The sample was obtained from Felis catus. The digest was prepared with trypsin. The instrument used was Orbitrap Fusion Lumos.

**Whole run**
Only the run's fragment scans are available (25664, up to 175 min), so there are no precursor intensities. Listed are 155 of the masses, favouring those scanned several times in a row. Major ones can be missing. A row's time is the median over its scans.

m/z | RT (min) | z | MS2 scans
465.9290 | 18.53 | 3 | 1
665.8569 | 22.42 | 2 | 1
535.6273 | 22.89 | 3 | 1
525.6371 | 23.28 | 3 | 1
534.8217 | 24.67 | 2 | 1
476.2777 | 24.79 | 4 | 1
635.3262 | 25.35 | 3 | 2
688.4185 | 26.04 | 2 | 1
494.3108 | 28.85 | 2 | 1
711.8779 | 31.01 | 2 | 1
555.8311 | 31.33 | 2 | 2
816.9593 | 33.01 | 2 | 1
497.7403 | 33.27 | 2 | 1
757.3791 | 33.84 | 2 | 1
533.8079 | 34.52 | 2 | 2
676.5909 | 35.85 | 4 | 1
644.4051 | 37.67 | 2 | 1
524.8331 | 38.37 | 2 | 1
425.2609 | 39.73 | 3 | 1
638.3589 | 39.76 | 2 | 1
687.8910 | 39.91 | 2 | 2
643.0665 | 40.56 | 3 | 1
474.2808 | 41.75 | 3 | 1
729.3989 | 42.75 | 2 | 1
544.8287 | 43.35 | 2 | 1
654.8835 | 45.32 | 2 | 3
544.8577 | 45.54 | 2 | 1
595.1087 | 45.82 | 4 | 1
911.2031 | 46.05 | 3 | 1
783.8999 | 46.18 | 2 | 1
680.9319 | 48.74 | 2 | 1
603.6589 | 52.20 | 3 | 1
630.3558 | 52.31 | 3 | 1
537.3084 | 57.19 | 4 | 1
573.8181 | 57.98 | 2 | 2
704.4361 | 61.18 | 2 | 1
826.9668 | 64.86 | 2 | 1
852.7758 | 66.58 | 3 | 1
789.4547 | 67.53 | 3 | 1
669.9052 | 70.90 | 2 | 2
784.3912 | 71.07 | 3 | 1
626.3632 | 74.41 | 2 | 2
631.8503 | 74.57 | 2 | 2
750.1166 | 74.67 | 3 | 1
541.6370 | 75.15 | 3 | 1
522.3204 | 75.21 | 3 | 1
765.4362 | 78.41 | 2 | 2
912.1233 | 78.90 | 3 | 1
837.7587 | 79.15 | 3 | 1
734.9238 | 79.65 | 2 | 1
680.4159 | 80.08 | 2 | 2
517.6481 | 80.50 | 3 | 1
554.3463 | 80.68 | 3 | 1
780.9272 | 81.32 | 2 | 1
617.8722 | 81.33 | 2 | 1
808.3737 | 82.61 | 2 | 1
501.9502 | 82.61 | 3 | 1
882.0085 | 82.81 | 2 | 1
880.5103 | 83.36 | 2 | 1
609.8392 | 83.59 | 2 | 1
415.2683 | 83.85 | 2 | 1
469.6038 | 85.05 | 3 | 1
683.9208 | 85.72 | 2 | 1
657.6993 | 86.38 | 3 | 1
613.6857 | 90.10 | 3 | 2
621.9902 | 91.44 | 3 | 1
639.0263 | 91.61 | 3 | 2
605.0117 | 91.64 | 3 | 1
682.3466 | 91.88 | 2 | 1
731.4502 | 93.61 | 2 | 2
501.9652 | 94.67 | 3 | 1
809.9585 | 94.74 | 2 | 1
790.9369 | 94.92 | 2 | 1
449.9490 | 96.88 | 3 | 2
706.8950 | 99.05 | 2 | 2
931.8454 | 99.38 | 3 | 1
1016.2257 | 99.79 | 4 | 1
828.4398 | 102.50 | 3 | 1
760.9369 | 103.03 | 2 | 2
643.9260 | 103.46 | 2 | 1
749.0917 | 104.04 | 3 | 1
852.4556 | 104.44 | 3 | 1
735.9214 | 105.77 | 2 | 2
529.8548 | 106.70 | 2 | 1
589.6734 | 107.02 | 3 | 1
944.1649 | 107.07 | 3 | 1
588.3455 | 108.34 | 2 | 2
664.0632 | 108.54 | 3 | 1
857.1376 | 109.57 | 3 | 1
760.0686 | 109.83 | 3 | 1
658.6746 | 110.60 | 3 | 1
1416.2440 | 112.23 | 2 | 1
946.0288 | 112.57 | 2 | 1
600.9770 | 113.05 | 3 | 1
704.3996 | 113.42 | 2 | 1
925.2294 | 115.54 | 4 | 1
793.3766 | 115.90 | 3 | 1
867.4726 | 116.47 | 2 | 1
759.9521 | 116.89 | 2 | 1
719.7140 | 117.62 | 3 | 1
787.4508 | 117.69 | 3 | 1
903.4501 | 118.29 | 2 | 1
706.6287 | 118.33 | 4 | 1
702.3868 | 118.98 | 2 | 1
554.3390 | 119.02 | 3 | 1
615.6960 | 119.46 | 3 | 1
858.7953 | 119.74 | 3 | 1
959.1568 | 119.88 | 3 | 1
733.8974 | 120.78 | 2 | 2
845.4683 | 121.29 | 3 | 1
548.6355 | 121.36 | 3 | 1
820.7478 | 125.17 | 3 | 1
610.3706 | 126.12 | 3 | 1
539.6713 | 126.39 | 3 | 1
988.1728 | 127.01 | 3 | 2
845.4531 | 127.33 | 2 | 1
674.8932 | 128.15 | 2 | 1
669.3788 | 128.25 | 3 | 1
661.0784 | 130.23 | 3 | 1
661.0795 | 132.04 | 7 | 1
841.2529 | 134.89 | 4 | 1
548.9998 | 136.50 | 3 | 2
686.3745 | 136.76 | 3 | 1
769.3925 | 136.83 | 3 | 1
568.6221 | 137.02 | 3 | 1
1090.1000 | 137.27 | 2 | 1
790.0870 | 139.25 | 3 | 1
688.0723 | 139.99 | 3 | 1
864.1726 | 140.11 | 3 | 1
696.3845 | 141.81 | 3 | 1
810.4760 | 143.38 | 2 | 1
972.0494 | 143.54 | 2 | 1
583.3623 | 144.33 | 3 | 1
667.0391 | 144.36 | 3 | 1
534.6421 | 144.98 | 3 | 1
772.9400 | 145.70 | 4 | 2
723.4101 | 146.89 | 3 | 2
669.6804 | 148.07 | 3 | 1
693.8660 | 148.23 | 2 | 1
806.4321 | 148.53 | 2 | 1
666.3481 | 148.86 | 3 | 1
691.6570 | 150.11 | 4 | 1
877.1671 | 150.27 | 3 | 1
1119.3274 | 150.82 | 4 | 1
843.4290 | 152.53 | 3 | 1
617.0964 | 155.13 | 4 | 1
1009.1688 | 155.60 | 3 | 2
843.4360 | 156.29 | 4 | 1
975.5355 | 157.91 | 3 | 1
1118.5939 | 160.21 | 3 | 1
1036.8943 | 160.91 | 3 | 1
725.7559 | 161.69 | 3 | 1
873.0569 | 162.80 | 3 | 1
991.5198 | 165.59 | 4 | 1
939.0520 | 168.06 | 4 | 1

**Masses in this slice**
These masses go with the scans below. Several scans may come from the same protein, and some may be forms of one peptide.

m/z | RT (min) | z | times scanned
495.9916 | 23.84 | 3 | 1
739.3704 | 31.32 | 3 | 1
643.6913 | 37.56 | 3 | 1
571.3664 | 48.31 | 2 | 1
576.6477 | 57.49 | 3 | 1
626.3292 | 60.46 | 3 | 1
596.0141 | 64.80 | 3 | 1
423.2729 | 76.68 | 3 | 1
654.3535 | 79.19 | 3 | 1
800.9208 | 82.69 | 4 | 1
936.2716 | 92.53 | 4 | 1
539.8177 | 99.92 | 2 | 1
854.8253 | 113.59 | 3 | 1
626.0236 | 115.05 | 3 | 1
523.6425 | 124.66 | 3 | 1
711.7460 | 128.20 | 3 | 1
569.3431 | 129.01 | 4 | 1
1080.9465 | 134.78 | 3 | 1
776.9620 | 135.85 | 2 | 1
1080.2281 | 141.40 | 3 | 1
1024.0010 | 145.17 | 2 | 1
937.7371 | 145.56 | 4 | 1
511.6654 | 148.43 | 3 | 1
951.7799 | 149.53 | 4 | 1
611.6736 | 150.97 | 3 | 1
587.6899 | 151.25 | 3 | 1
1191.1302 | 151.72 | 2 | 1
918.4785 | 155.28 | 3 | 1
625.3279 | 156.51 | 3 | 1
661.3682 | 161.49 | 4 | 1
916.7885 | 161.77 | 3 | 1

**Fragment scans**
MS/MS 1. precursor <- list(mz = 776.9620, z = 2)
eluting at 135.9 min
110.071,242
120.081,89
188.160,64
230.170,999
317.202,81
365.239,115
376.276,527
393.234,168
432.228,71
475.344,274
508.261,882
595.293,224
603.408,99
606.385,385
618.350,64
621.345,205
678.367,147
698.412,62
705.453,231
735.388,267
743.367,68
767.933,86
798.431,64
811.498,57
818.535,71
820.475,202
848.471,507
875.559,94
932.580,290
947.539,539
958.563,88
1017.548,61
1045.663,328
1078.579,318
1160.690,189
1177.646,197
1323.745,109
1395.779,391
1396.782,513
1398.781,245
Plausible peptides:
1. (+229.16)-YDLGGLVMVK(+229.16) | 0.99
Protein: Nicotinate-nucleotide pyrophosphorylase [carboxylating] (QPRT, A0ABI8AAB2)
Fragment ions: {"tag ion": 230.170, "a_1": 365.239, "y_1": 376.276, "b_1": 393.234, "y_2": 475.344, "b_2": 508.261, "y_3": 606.385, "b_3": 621.345, "b_4": 678.367, "y_4": 705.453, "b_5": 735.388, "y_5": 818.535, "a_6": 820.475, "b_6": 848.471, "y_6": 875.559, "y_7": 932.580, "b_7": 947.539, "y_8": 1045.663, "b_8": 1078.579, "y_9": 1160.690, "b_9": 1177.646}

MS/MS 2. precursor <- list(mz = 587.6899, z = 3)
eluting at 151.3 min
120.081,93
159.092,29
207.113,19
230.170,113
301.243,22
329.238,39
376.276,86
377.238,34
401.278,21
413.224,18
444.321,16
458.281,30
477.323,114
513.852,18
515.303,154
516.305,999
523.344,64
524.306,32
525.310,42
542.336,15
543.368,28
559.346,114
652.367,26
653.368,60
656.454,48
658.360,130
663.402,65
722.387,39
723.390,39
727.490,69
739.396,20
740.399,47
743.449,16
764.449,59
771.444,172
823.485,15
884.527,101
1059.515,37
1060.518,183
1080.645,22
Plausible peptides:
1. (+229.16)-IDEAILITWTK(+229.16) | 0.99
Protein: hexokinase (HK1, A0ABI7Y7U3)
Fragment ions: {"imm(W)": 159.092, "tag ion": 230.170, "y_1": 376.276, "b_2": 458.281, "y_2": 477.323, "b_4": 658.360, "y_3": 663.402, "a_5": 743.449, "y_4": 764.449, "b_5": 771.444, "b_6": 884.527, "b_8-18": 1080.645}

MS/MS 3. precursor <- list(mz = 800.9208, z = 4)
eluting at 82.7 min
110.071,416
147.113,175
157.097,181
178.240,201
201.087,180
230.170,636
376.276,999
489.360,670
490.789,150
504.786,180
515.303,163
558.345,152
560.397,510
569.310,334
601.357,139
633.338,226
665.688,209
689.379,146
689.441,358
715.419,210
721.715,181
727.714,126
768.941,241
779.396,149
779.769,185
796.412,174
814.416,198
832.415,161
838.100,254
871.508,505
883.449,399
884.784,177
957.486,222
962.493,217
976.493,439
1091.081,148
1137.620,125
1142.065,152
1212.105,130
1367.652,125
Plausible peptides:
1. GVEVTVGHEQEEGGK(+229.16)WPYAGTAEAIK(+229.16) | 0.90
Protein: ES1 protein homolog, mitochondrial (A0ABI7YWJ1)
Fragment ions: {"imm(H)": 110.071, "b_2": 157.097, "internal AE": 201.087, "tag ion": 230.170, "y_1": 376.276, "y_2": 489.360, "y_3": 560.397, "y_4": 689.441, "precursor-18(4+)": 796.412, "b_15(2+)": 883.449, "b_16(2+)": 976.493, "b_19(2+)": 1142.065, "b_21-18(2+)": 1212.105}

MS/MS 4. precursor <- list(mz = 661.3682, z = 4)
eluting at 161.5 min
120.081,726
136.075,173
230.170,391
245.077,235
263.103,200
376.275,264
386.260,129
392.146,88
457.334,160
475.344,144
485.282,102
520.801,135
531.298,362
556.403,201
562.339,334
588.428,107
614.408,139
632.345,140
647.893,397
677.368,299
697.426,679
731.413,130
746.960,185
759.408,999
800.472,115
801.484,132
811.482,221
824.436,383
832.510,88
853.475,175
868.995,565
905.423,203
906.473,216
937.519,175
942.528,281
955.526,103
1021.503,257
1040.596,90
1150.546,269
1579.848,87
Plausible peptides:
1. (+229.16)-SVDEVFDEVVK(+229.16)IFDK(+229.16)EG | 0.99
Protein: UMP-CMP kinase (CMPK1, A0ABI7ZKT1)
Fragment ions: {"imm(F)": 120.081, "tag ion": 230.170, "internal DE": 245.077, "internal FD": 263.103, "internal FDE": 392.146, "internal VK(+229.16)": 457.334, "b_3": 531.298, "internal VVK(+229.16)": 556.403, "y_3": 562.339, "y_7(2+)": 647.893, "y_4": 677.368, "y_8(2+)": 697.426, "a_5": 731.413, "y_9(2+)": 746.960, "b_5": 759.408, "y_10(2+)": 811.482, "y_5": 824.436, "b_11(2+)": 853.475, "y_11(2+)": 868.995, "b_6": 906.473, "y_6": 937.519, "y_12(2+)": 942.528, "b_7": 1021.503, "b_8": 1150.546}

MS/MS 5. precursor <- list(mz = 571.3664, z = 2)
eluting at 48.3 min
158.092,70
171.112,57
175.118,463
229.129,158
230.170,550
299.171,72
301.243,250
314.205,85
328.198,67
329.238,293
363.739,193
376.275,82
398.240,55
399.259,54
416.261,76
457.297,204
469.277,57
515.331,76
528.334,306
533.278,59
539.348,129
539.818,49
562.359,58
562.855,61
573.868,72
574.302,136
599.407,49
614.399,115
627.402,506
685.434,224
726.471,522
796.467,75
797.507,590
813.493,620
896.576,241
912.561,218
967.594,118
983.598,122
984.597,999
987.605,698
Plausible peptides:
1. (+229.16)-VQAVVAVAR | 0.99
Protein: Spectrin beta chain (SPTBN1, A0ABI7VRP5)
Fragment ions: {"y_1-17": 158.092, "internal AV": 171.112, "y_1": 175.118, "y_2-17": 229.129, "tag ion": 230.170, "internal QAV": 299.171, "a_1": 301.243, "y_3-17": 328.198, "b_1": 329.238, "internal QAVV": 398.240, "y_4": 416.261, "b_2": 457.297, "y_5": 515.331, "b_3": 528.334, "precursor-18(2+)": 562.359, "precursor-17(2+)": 562.855, "a_4": 599.407, "y_6": 614.399, "b_4": 627.402, "y_7": 685.434, "b_5": 726.471, "y_8-17": 796.467, "b_6": 797.507, "y_8": 813.493, "b_7": 896.576}

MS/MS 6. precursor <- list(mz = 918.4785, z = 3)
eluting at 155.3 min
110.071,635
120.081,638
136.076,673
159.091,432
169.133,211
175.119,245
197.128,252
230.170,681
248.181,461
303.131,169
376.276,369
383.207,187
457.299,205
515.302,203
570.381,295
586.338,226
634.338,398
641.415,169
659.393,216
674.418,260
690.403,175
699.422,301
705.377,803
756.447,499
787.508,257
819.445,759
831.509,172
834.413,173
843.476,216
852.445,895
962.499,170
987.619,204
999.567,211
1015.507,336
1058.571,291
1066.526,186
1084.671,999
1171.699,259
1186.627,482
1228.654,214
Plausible peptides:
1. (+229.16)-FEQAFYTYDTSSPSILTLTAIR | 0.99
Protein: Prealbumin-like fold domain-containing protein (A0ABI7XG29)
Fragment ions: {"imm(F)": 120.081, "imm(Y)": 136.076, "y_1": 175.119, "tag ion": 230.170, "b_3": 634.338, "y_6": 674.418, "b_4": 705.377, "y_7": 787.508, "y_15(2+)": 819.445, "b_5": 852.445, "y_9": 987.619, "b_6": 1015.507, "y_10": 1084.671, "y_11": 1171.699}

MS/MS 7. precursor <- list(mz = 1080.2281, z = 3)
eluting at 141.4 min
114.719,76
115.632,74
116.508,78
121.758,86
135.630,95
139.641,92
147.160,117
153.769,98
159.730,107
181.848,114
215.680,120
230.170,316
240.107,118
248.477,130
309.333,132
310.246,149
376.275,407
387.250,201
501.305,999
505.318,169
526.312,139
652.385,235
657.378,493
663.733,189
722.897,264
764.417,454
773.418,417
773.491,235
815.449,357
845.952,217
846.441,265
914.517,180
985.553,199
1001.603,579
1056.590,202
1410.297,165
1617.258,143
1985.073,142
Plausible peptides:
1. (+229.16)-AK(+229.16)DLDPTNMTYMTNQAAVYFEK(+229.16) | 0.99
Protein: Stress-induced-phosphoprotein 1 (STIP1, A0ABI8AM07)
Fragment ions: {"tag ion": 230.170, "y_1": 376.275, "b_3(2+)": 387.250, "b_5(2+)": 501.305, "y_2": 505.318, "y_3": 652.385, "b_8(2+)": 657.378, "b_9(2+)": 722.897, "b_10-18(2+)": 764.417, "b_10(2+)": 773.418, "b_3": 773.491, "y_4": 815.449, "b_11-18(2+)": 845.952, "b_11-17(2+)": 846.441, "y_5": 914.517, "y_6": 985.553, "b_5": 1001.603, "y_7": 1056.590}

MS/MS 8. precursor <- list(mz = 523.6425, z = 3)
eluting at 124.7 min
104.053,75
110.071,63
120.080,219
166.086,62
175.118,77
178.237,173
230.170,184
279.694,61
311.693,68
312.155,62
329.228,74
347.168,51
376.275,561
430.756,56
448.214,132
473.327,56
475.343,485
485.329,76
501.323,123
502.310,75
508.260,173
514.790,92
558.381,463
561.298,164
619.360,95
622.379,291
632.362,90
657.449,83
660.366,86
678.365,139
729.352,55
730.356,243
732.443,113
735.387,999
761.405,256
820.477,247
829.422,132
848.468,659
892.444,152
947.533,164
Against scan 1, this peptide measures about 16.00 Da heavier. Recurring here: scan 1's b_2, b_4, b_5, b_6, b_7, y_1 and y_2. Shifted by that mass: scan 1's y_3 to 622.379.
Plausible peptides:
1. (+229.16)-YDLGGLVM(+15.99)VK(+229.16) | 0.99
Protein: Nicotinate-nucleotide pyrophosphorylase [carboxylating] (QPRT, A0ABI8AAB2)
Fragment ions: {"imm(M)": 104.053, "tag ion": 230.170, "y_3-64(2+)": 279.694, "y_3(2+)": 311.693, "y_1": 376.275, "y_2": 475.343, "precursor-64(3+)": 502.310, "b_2": 508.260, "y_3-64": 558.381, "y_3": 622.379, "y_4-64": 657.449, "b_4": 678.365, "b_5": 735.387, "a_6": 820.477, "b_6": 848.468, "b_7": 947.533}

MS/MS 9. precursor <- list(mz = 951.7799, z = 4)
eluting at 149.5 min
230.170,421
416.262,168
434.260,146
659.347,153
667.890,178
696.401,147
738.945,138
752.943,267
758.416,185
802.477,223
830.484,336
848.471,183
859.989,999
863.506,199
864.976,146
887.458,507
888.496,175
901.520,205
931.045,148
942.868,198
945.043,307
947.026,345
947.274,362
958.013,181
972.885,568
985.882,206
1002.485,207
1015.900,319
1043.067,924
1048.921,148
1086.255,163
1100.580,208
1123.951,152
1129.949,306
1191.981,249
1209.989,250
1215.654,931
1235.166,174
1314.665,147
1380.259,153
Plausible peptides: no peptide assigned

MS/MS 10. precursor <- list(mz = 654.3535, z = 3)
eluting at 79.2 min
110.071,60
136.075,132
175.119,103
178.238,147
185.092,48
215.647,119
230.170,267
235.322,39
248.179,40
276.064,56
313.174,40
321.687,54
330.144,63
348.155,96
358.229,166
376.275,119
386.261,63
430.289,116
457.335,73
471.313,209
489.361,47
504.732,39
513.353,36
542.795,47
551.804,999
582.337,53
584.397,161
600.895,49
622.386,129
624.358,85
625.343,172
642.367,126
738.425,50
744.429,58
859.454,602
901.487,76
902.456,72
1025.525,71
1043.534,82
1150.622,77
Plausible peptides: not identified

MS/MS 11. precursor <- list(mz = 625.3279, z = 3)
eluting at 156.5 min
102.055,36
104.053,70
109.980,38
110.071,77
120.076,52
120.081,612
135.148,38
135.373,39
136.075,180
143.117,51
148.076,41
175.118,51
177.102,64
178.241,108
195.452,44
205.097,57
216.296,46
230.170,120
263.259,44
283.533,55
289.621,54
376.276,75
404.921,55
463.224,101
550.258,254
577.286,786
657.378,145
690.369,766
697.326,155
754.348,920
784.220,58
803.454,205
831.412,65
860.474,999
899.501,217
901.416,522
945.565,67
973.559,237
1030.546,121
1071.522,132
Plausible peptides:
1. (+229.16)-MTDIIGLFGFSSNSR | 0.99
Protein: Carnitine palmitoyltransferase 1A (A0ABI8ASE5)
Fragment ions: {"imm(M)": 104.053, "imm(F)": 120.081, "y_1": 175.118, "internal FG-28": 177.102, "internal FG": 205.097, "tag ion": 230.170, "y_4": 463.224, "y_5": 550.258, "b_3": 577.286, "b_4": 690.369, "y_6": 697.326, "y_7": 754.348, "b_5": 803.454, "b_6": 860.474, "y_8": 901.416, "a_7": 945.565, "b_7": 973.559, "y_10": 1071.522}

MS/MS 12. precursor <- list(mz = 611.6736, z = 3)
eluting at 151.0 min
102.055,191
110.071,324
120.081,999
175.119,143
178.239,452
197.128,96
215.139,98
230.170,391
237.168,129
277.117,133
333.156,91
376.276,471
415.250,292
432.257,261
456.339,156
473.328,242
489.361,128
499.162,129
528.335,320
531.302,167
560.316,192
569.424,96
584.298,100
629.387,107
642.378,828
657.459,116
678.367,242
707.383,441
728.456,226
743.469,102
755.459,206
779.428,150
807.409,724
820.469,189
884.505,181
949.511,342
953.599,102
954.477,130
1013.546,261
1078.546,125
Plausible peptides:
1. (+229.16)-NAINIEELFQGISR | 0.99
Protein: RAB31, member RAS oncogene family (RAB31, A0ABI7WB10)
Fragment ions: {"imm(E)": 102.055, "imm(F)": 120.081, "y_1": 175.119, "tag ion": 230.170, "internal FQG": 333.156, "b_2": 415.250, "y_4": 432.257, "b_3": 528.335, "y_5": 560.316, "b_4": 642.378, "y_6": 707.383, "b_5": 755.459, "y_7": 820.469, "b_6": 884.505, "y_8": 949.511, "b_7": 1013.546, "y_9": 1078.546}

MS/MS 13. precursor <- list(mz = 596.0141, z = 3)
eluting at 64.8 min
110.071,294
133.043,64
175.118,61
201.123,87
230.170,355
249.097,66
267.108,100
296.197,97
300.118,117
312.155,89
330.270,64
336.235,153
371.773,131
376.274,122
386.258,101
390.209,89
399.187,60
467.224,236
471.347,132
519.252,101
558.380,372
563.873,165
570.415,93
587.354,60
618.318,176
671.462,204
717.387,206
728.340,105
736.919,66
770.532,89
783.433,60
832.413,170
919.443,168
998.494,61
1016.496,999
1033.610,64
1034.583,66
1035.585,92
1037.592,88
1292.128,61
Plausible peptides:
1. LSLK(+229.16)VPSDVVEGSAR | 0.99
Protein: Pregnancy zone protein-like (PZP, A0ABI7YCX2)
Fragment ions: {"y_1": 175.118, "b_2": 201.123, "tag ion": 230.170, "b_3-18": 296.197, "internal PSD": 300.118, "b_4(2+)": 336.235, "y_4": 390.209, "internal VPSD": 399.187, "internal LK(+229.16)": 471.347, "y_5": 519.252, "internal SLK(+229.16)": 558.380, "internal LK(+229.16)V": 570.415, "y_6": 618.318, "b_4": 671.462, "y_7": 717.387, "y_12(2+)": 736.919, "b_5": 770.532, "y_8": 832.413, "y_9": 919.443, "y_10-18": 998.494, "y_10": 1016.496}

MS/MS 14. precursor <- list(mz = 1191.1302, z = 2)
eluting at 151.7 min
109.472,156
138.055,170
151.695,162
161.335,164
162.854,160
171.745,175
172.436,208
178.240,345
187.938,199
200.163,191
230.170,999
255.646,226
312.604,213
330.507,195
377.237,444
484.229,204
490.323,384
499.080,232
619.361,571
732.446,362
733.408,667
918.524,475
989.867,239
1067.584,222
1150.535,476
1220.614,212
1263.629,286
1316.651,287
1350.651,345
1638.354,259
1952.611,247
Plausible peptides:
1. (+229.16)-FLQDC(+57.02)QELSLWINEK(+229.16) | 0.99
Protein: Spectrin beta chain (SPTBN1, A0ABI7VRP5)
Fragment ions: {"tag ion": 230.170, "b_1": 377.237, "b_2": 490.323, "y_3": 619.361, "y_4": 732.446, "b_4": 733.408, "y_5": 918.524, "b_7": 1150.535, "b_8": 1263.629, "b_9": 1350.651}

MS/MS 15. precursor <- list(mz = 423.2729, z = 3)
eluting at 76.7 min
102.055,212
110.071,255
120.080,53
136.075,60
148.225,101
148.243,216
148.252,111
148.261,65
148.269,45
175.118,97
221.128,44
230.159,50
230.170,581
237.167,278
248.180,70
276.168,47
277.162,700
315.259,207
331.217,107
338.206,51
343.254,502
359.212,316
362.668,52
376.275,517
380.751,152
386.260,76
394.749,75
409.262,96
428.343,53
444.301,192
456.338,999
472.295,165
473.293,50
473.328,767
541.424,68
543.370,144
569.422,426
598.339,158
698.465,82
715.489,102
Plausible peptides: not identified

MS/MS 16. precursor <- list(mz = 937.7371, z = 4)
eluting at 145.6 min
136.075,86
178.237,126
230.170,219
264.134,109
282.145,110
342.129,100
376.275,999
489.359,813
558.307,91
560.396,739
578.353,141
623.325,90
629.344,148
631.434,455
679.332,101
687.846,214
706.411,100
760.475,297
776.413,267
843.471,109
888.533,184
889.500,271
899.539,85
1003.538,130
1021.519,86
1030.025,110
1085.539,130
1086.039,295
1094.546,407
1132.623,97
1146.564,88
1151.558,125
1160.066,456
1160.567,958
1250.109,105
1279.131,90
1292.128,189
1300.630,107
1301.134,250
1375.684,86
Plausible peptides:
1. (+229.16)-QAEAFLNNQEYVLAHTEMPTTLEGAEAAIK(+229.16) | 0.90
Protein: Spectrin beta chain (SPTBN1, A0ABI7VRP5)
Fragment ions: {"imm(Y)": 136.075, "tag ion": 230.170, "y_1": 376.275, "y_2": 489.359, "b_3": 558.307, "y_3": 560.396, "b_4": 629.344, "y_4": 631.434, "y_5": 760.475, "b_5": 776.413, "y_7": 888.533, "b_6": 889.500, "b_7": 1003.538, "b_16-17(2+)": 1021.519, "b_16(2+)": 1030.025, "b_17-18(2+)": 1085.539, "b_17-17(2+)": 1086.039, "b_17(2+)": 1094.546, "b_18-17(2+)": 1151.558, "b_18(2+)": 1160.066, "b_18(2+) isotope": 1160.567, "b_20-18(2+)": 1250.109, "b_21-18(2+)": 1300.630, "b_21-17(2+)": 1301.134}
Apparently also in the isolation window: (+229.16)-NLESLLSYPEDFAC(+57.02)VHQAMK(+229.16) [z=3] - y_3 578.353, y_4 706.411, y_5 843.471, b_6 899.539

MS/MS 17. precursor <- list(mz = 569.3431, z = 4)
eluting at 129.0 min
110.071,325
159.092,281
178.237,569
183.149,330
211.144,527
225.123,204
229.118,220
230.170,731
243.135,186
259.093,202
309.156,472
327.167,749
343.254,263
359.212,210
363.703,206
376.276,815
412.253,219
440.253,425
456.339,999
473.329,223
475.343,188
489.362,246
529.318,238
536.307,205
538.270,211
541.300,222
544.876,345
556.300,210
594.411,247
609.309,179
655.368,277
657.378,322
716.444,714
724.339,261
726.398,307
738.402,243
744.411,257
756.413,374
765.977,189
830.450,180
Plausible peptides:
1. (+229.16)-EIGQSVDEVEK(+229.16)LIK(+229.16) | 0.99
Protein: Spectrin beta chain (SPTBN1, A0ABI7VRP5)
Fragment ions: {"tag ion": 230.170, "b_1": 359.212, "y_1": 376.276, "y_2": 489.362, "b_3": 529.318, "y_5(2+)": 544.876, "y_6(2+)": 594.411, "b_4": 657.378, "y_8(2+)": 716.444, "b_5-18": 726.398, "b_5": 744.411, "y_9(2+)": 765.977}

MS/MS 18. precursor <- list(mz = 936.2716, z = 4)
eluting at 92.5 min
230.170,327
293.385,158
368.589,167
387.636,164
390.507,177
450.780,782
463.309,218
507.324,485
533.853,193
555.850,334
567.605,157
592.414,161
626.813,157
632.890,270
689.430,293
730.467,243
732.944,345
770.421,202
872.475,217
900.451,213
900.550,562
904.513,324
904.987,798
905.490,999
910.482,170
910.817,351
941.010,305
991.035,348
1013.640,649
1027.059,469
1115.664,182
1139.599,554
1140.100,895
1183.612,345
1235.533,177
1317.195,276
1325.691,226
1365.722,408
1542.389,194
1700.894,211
Plausible peptides:
1. (+229.16)-SK(+229.16)PELPPGLSPEATAPATPSRPEGGEPGLSK(+229.16) | 0.90
Protein: WIBG Mago-binding domain-containing protein (PYM1, A0ABI7ZFA2)
Fragment ions: {"tag ion": 230.170, "b_4(2+)": 450.780, "y_2": 463.309, "b_5(2+)": 507.324, "b_6(2+)": 555.850, "b_8(2+)": 632.890, "b_9(2+)": 689.430, "y_5": 730.467, "b_10(2+)": 732.944, "y_13(2+)": 770.421, "b_4": 900.550, "y_16(2+)": 904.987, "y_16(2+) isotope": 905.490, "y_26(3+)": 910.482, "y_26(3+) isotope": 910.817, "y_18(2+)": 991.035, "b_5": 1013.640, "y_21(2+)": 1139.599, "y_21(2+) isotope": 1140.100}

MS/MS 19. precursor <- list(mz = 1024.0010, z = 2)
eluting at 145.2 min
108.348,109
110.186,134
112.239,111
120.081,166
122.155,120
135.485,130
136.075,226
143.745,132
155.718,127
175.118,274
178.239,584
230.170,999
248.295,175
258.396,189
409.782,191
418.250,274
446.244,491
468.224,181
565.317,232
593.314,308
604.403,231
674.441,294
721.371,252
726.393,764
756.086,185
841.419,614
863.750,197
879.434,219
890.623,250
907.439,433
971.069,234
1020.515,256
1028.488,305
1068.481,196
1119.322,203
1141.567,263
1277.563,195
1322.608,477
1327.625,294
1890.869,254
Plausible peptides:
1. (+229.16)-SEFQGELADDLAGFYR | 0.99
Protein: Aminopeptidase N (ANPEP, P79171)
Fragment ions: {"imm(F)": 120.081, "imm(Y)": 136.075, "y_1": 175.118, "tag ion": 230.170, "a_2": 418.250, "b_2": 446.244, "y_3-17": 468.224, "a_3": 565.317, "b_3": 593.314, "b_4": 721.371, "y_6": 726.393, "y_7": 841.419, "a_6": 879.434, "b_6": 907.439, "b_7": 1020.515}

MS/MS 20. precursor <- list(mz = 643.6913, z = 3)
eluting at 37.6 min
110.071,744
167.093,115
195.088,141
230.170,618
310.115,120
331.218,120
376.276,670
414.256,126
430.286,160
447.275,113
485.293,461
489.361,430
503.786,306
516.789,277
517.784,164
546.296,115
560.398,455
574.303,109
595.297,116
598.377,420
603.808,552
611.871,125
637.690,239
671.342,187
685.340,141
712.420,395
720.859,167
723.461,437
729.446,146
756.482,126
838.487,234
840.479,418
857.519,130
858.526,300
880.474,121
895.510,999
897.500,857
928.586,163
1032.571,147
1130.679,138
Plausible peptides:
1. (+229.16)-PSAINQGHGDYALK(+229.16) | 0.99
Protein: Aminopeptidase N (ANPEP, P79171)
Fragment ions: {"imm(H)": 110.071, "internal GH-28": 167.093, "internal GH": 195.088, "tag ion": 230.170, "internal HGD": 310.115, "y_1": 376.276, "b_2": 414.256, "b_3": 485.293, "y_2": 489.361, "y_7(2+)": 516.789, "b_8(2+)": 517.784, "b_9(2+)": 546.296, "y_3": 560.398, "b_10-17(2+)": 595.297, "b_4": 598.377, "b_10(2+)": 603.808, "precursor-18(3+)": 637.690, "b_11(2+)": 685.340, "b_5": 712.420, "b_12(2+)": 720.859, "y_4": 723.461, "y_5": 838.487, "b_6": 840.479, "b_7-17": 880.474, "y_6": 895.510, "b_7": 897.500, "y_7": 1032.571}

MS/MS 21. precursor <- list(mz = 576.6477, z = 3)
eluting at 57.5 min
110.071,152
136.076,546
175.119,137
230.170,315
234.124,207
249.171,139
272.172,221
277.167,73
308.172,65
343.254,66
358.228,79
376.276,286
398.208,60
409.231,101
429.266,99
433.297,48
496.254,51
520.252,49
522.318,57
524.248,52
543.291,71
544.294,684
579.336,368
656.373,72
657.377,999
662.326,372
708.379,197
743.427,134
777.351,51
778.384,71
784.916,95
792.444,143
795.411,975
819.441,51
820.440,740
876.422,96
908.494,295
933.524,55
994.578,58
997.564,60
Plausible peptides:
1. (+229.16)-QADLYISEGLHPR | 0.99
Protein: Chaperonin containing TCP1 subunit 6A (CCT6A, A0ABI7XM07)
Fragment ions: {"imm(H)": 110.071, "imm(Y)": 136.076, "y_1": 175.119, "tag ion": 230.170, "y_2": 272.172, "internal GLH": 308.172, "b_1": 358.228, "y_7(2+)": 398.208, "y_3": 409.231, "b_2": 429.266, "y_4": 522.318, "b_3": 544.294, "y_5": 579.336, "b_4": 657.377, "y_6": 708.379, "y_7-17": 778.384, "a_5": 792.444, "y_7": 795.411, "b_5": 820.440, "y_8": 908.494, "b_6": 933.524}

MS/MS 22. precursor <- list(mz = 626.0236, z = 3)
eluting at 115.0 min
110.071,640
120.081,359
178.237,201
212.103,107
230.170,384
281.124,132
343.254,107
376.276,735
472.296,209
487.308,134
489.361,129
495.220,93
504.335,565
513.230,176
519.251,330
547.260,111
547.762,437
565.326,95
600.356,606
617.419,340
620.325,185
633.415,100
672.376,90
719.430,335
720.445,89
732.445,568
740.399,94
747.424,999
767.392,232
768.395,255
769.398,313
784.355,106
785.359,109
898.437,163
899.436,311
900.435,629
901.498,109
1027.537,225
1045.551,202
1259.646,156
Plausible peptides:
1. (+229.16)-LEQFPGGSVDLQK(+229.16) | 0.99
Protein: Ethylmalonyl-CoA decarboxylase (ECHDC1, A0ABI7XGP5)
Fragment ions: {"imm(F)": 120.081, "internal PGG": 212.103, "tag ion": 230.170, "b_1": 343.254, "y_1": 376.276, "b_2": 472.296, "y_2-17": 487.308, "y_2": 504.335, "internal PGGSVD": 513.230, "y_9(2+)": 565.326, "b_3": 600.356, "y_3": 617.419, "a_4": 719.430, "y_4": 732.445, "b_4": 747.424, "b_6": 901.498, "b_8-18": 1027.537, "b_8": 1045.551, "b_10": 1259.646}

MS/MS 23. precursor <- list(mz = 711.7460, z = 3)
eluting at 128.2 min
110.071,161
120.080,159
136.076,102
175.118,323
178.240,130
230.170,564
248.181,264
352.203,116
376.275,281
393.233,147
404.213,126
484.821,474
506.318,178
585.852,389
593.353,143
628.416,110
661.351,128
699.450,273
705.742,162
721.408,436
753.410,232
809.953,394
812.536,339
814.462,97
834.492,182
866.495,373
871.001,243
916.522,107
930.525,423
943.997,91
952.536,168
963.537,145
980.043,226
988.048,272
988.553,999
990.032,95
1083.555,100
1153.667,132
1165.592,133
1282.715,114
Plausible peptides:
1. (+229.16)-YLSQIESDRLALLQVR | 0.99
Protein: hexokinase (HK1, A0ABI7Y7U3)
Fragment ions: {"imm(Y)": 136.076, "y_1": 175.118, "tag ion": 230.170, "b_1": 393.233, "y_8(2+)": 484.821, "b_2": 506.318, "y_10(2+)": 585.852, "b_3": 593.353, "y_5": 628.416, "b_9(2+)": 661.351, "y_6": 699.450, "precursor-18(3+)": 705.742, "b_4": 721.408, "b_11(2+)": 753.410, "b_12(2+)": 809.953, "y_7": 812.536, "y_14(2+)": 814.462, "b_5": 834.492, "b_13(2+)": 866.495, "y_15(2+)": 871.001, "b_14(2+)": 930.525, "b_6": 963.537, "y_10-17": 1153.667, "b_8": 1165.592, "y_11-17": 1282.715}

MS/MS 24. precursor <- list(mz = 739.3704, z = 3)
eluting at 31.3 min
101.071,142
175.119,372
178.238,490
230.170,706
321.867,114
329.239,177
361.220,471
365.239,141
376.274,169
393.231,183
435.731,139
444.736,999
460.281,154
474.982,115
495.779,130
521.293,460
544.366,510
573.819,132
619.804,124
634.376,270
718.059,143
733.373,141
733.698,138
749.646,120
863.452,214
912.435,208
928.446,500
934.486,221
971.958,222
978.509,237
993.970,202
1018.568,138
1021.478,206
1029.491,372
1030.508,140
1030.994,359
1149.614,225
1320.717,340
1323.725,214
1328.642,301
Plausible peptides: unassigned

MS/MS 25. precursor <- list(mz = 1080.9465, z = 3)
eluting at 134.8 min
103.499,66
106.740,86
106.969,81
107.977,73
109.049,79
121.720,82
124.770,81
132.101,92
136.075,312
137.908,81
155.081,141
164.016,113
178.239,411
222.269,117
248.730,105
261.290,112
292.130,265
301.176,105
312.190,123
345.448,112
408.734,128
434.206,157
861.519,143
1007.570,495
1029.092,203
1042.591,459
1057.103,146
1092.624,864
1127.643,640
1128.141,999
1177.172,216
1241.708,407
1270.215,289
Plausible peptides: no confident match

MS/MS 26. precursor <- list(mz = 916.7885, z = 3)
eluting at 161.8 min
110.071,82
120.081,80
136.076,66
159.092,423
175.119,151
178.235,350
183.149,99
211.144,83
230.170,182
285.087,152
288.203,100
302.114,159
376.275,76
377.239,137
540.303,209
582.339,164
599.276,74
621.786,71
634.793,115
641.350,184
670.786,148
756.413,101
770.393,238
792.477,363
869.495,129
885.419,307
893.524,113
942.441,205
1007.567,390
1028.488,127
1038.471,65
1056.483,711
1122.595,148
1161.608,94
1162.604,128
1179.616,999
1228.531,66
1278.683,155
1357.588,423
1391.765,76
Plausible peptides:
1. (+229.16)-FYTEDGNWDLVGN(+0.98)NTPIFFIR | 0.95
Protein: Catalase (CAT, A0ABI7Z787)
Fragment ions: {"imm(F)": 120.081, "imm(Y)": 136.076, "imm(W)": 159.092, "y_1": 175.119, "internal PI-28": 183.149, "internal PI": 211.144, "tag ion": 230.170, "y_2": 288.203, "internal WD": 302.114, "b_1": 377.239, "b_2": 540.303, "y_4": 582.339, "b_3": 641.350, "b_4": 770.393, "y_6": 792.477, "b_5": 885.419, "y_7": 893.524, "b_6": 942.441, "y_8": 1007.567, "a_7": 1028.488, "b_7-18": 1038.471, "b_7": 1056.483, "y_9": 1122.595, "y_10-18": 1161.608, "y_10-18 isotope": 1162.604, "y_10": 1179.616, "y_11": 1278.683, "b_9": 1357.588, "y_12": 1391.765}

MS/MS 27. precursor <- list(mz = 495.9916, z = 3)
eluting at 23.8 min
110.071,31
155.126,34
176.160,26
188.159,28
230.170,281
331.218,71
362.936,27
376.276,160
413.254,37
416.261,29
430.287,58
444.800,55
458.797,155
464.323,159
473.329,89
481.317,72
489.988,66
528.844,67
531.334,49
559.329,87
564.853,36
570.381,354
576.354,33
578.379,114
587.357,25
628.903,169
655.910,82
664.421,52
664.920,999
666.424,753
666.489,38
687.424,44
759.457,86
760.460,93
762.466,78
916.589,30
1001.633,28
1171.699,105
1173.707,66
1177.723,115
Plausible peptides:
1. (+229.16)-TVEK(+229.16)PPK(+229.16) | 0.99
Protein: Spectrin beta chain (SPTBN1, A0ABI7VRP5)
Fragment ions: {"tag ion": 230.170, "b_1": 331.218, "y_1": 376.276, "b_2": 430.287, "b_4(2+)": 458.797, "y_4(2+)": 464.323, "y_2": 473.329, "precursor-18(3+)": 489.988, "y_5(2+)": 528.844, "a_3": 531.334, "b_3": 559.329, "y_3": 570.381, "y_6(2+)": 578.379, "b_4": 916.589}

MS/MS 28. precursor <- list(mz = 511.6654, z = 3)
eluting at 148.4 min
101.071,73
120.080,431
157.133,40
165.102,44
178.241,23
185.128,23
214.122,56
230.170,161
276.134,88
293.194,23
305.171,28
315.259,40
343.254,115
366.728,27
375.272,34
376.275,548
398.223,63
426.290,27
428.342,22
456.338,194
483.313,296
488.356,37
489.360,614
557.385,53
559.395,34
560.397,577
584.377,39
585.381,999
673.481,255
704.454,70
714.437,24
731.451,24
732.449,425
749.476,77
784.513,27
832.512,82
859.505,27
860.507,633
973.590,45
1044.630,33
Plausible peptides:
1. (+229.16)-LLEFQLALK(+229.16) | 0.99
Protein: Stress-induced-phosphoprotein 1 (STIP1, A0ABI8AM07)
Fragment ions: {"imm(Q)": 101.071, "imm(F)": 120.080, "internal LA-28": 157.133, "internal LA": 185.128, "tag ion": 230.170, "internal FQ": 276.134, "a_1": 315.259, "b_1": 343.254, "y_1": 376.275, "a_2": 428.342, "b_2": 456.338, "y_2": 489.360, "a_3": 557.385, "y_3": 560.397, "b_3": 585.381, "y_4": 673.481, "a_4": 704.454, "b_4-18": 714.437, "b_4": 732.449, "y_5-17": 784.513, "a_5": 832.512, "b_5": 860.507, "b_6": 973.590, "b_7": 1044.630}

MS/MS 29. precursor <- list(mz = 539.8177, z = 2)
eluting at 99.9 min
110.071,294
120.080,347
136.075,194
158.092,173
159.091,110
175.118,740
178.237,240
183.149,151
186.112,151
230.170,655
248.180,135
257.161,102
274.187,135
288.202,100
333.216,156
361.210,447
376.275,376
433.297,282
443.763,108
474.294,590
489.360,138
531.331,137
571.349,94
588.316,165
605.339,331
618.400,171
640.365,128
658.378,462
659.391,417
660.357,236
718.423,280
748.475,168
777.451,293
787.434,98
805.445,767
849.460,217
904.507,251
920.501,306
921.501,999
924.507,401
Plausible peptides:
1. (+229.16)-MLPSFVR | 0.99
Protein: hexokinase (HK1, A0ABI7Y7U3)
Fragment ions: {"imm(F)": 120.080, "y_1-17": 158.092, "y_1": 175.118, "tag ion": 230.170, "y_2-17": 257.161, "y_2": 274.187, "a_1": 333.216, "b_1": 361.210, "b_2": 474.294, "b_3": 571.349, "y_5-17": 588.316, "y_5": 605.339, "b_4-18": 640.365, "b_4": 658.378, "y_6": 718.423, "a_5": 777.451, "b_5-18": 787.434, "b_5": 805.445, "b_6": 904.507}

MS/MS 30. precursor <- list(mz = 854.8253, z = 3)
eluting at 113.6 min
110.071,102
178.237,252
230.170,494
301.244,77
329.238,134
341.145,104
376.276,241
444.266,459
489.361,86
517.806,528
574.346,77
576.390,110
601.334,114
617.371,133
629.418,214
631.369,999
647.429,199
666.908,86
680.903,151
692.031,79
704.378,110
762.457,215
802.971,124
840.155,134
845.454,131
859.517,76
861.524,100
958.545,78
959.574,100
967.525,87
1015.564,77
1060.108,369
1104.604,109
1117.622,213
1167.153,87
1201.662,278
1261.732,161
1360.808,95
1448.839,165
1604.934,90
Plausible peptides: unassigned

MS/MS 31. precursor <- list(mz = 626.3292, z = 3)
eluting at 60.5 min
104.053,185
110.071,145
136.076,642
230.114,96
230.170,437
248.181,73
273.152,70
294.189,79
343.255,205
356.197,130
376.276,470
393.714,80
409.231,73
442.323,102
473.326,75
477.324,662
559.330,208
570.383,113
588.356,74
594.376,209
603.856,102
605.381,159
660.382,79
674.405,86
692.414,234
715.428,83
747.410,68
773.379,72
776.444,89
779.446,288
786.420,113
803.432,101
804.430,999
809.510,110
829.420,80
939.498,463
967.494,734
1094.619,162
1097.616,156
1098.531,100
Plausible peptides:
1. (+229.16)-TLDTSGYMSSQTK(+229.16) | 0.98
Protein: Carnitine palmitoyltransferase 1A (A0ABI8ASE5)
Fragment ions: {"imm(M)": 104.053, "imm(Y)": 136.076, "internal QT": 230.114, "tag ion": 230.170, "y_3-18(2+)": 294.189, "y_1": 376.276, "y_2": 477.324, "b_3": 559.330, "y_3-17": 588.356, "y_3": 605.381, "b_4": 660.382, "y_4-18": 674.405, "y_4": 692.414, "b_5": 747.410, "y_5": 779.446, "b_6-18": 786.420, "b_6": 804.430, "a_7": 939.498, "b_7": 967.494, "b_8": 1098.531}

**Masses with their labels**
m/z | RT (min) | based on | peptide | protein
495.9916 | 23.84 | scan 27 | (+229.16)-TVEK(+229.16)PPK(+229.16) | SPTBN1
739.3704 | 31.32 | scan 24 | not assigned | -
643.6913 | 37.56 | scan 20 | (+229.16)-PSAINQGHGDYALK(+229.16) | ANPEP
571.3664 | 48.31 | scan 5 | (+229.16)-VQAVVAVAR | SPTBN1
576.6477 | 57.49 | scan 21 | (+229.16)-QADLYISEGLHPR | CCT6A
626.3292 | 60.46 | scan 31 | (+229.16)-TLDTSGYMSSQTK(+229.16) | Carnitine palmitoyltransferase 1A (A0ABI8ASE5)
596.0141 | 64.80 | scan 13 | LSLK(+229.16)VPSDVVEGSAR | PZP
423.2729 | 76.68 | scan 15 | not assigned | -
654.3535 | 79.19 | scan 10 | not assigned | -
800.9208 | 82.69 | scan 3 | GVEVTVGHEQEEGGK(+229.16)WPYAGTAEAIK(+229.16) | ES1 protein homolog, mitochondrial (A0ABI7YWJ1)
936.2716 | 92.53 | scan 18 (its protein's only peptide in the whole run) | (+229.16)-SK(+229.16)PELPPGLSPEATAPATPSRPEGGEPGLSK(+229.16) | PYM1 (rests on one peptide)
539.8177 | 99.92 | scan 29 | (+229.16)-MLPSFVR | HK1
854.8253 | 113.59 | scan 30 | not assigned | -
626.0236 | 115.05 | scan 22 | (+229.16)-LEQFPGGSVDLQK(+229.16) | ECHDC1
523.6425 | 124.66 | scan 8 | (+229.16)-YDLGGLVM(+15.99)VK(+229.16) | QPRT
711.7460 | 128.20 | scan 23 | (+229.16)-YLSQIESDRLALLQVR | HK1
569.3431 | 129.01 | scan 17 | (+229.16)-EIGQSVDEVEK(+229.16)LIK(+229.16) | SPTBN1
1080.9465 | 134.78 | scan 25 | not assigned | -
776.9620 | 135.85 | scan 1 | (+229.16)-YDLGGLVMVK(+229.16) | QPRT
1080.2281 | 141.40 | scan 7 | (+229.16)-AK(+229.16)DLDPTNMTYMTNQAAVYFEK(+229.16) | STIP1
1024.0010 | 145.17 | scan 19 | (+229.16)-SEFQGELADDLAGFYR | ANPEP
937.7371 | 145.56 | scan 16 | (+229.16)-QAEAFLNNQEYVLAHTEMPTTLEGAEAAIK(+229.16) | SPTBN1
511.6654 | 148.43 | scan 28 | (+229.16)-LLEFQLALK(+229.16) | STIP1
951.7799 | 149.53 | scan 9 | not assigned | -
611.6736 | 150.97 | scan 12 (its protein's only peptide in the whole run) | (+229.16)-NAINIEELFQGISR | RAB31 (rests on one peptide)
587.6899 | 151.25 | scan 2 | (+229.16)-IDEAILITWTK(+229.16) | HK1
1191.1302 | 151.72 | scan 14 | (+229.16)-FLQDC(+57.02)QELSLWINEK(+229.16) | SPTBN1
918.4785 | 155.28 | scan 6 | (+229.16)-FEQAFYTYDTSSPSILTLTAIR | Prealbumin-like fold domain-containing protein (A0ABI7XG29)
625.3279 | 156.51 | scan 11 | (+229.16)-MTDIIGLFGFSSNSR | Carnitine palmitoyltransferase 1A (A0ABI8ASE5)
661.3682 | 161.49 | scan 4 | (+229.16)-SVDEVFDEVVK(+229.16)IFDK(+229.16)EG | CMPK1
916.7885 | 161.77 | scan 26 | (+229.16)-FYTEDGNWDLVGN(+0.98)NTPIFFIR | CAT

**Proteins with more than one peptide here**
- Scans 2, 23 and 29: 3 peptides of hexokinase (HK1, A0ABI7Y7U3). These scans cover residues 302-312, 650-656 and 925-940 of its 1056 residues.
- Scans 5, 14, 16, 17 and 27: 5 peptides of Spectrin beta chain (SPTBN1, A0ABI7VRP5). These scans cover residues 336-342, 465-473, 1167-1196, 1267-1281 and 2031-2044 of its 2351 residues.
- Scans 7 and 28: 2 peptides of Stress-induced-phosphoprotein 1 (STIP1, A0ABI8AM07). These scans cover residues 251-272 and 407-415 of its 630 residues.
- Scans 11 and 31: 2 peptides of Carnitine palmitoyltransferase 1A (A0ABI8ASE5). These scans cover residues 172-184 and 840-854 of its 855 residues.
- Scans 19 and 20: 2 peptides of Aminopeptidase N (ANPEP, P79171). These scans cover residues 179-194 and 305-318 of its 967 residues.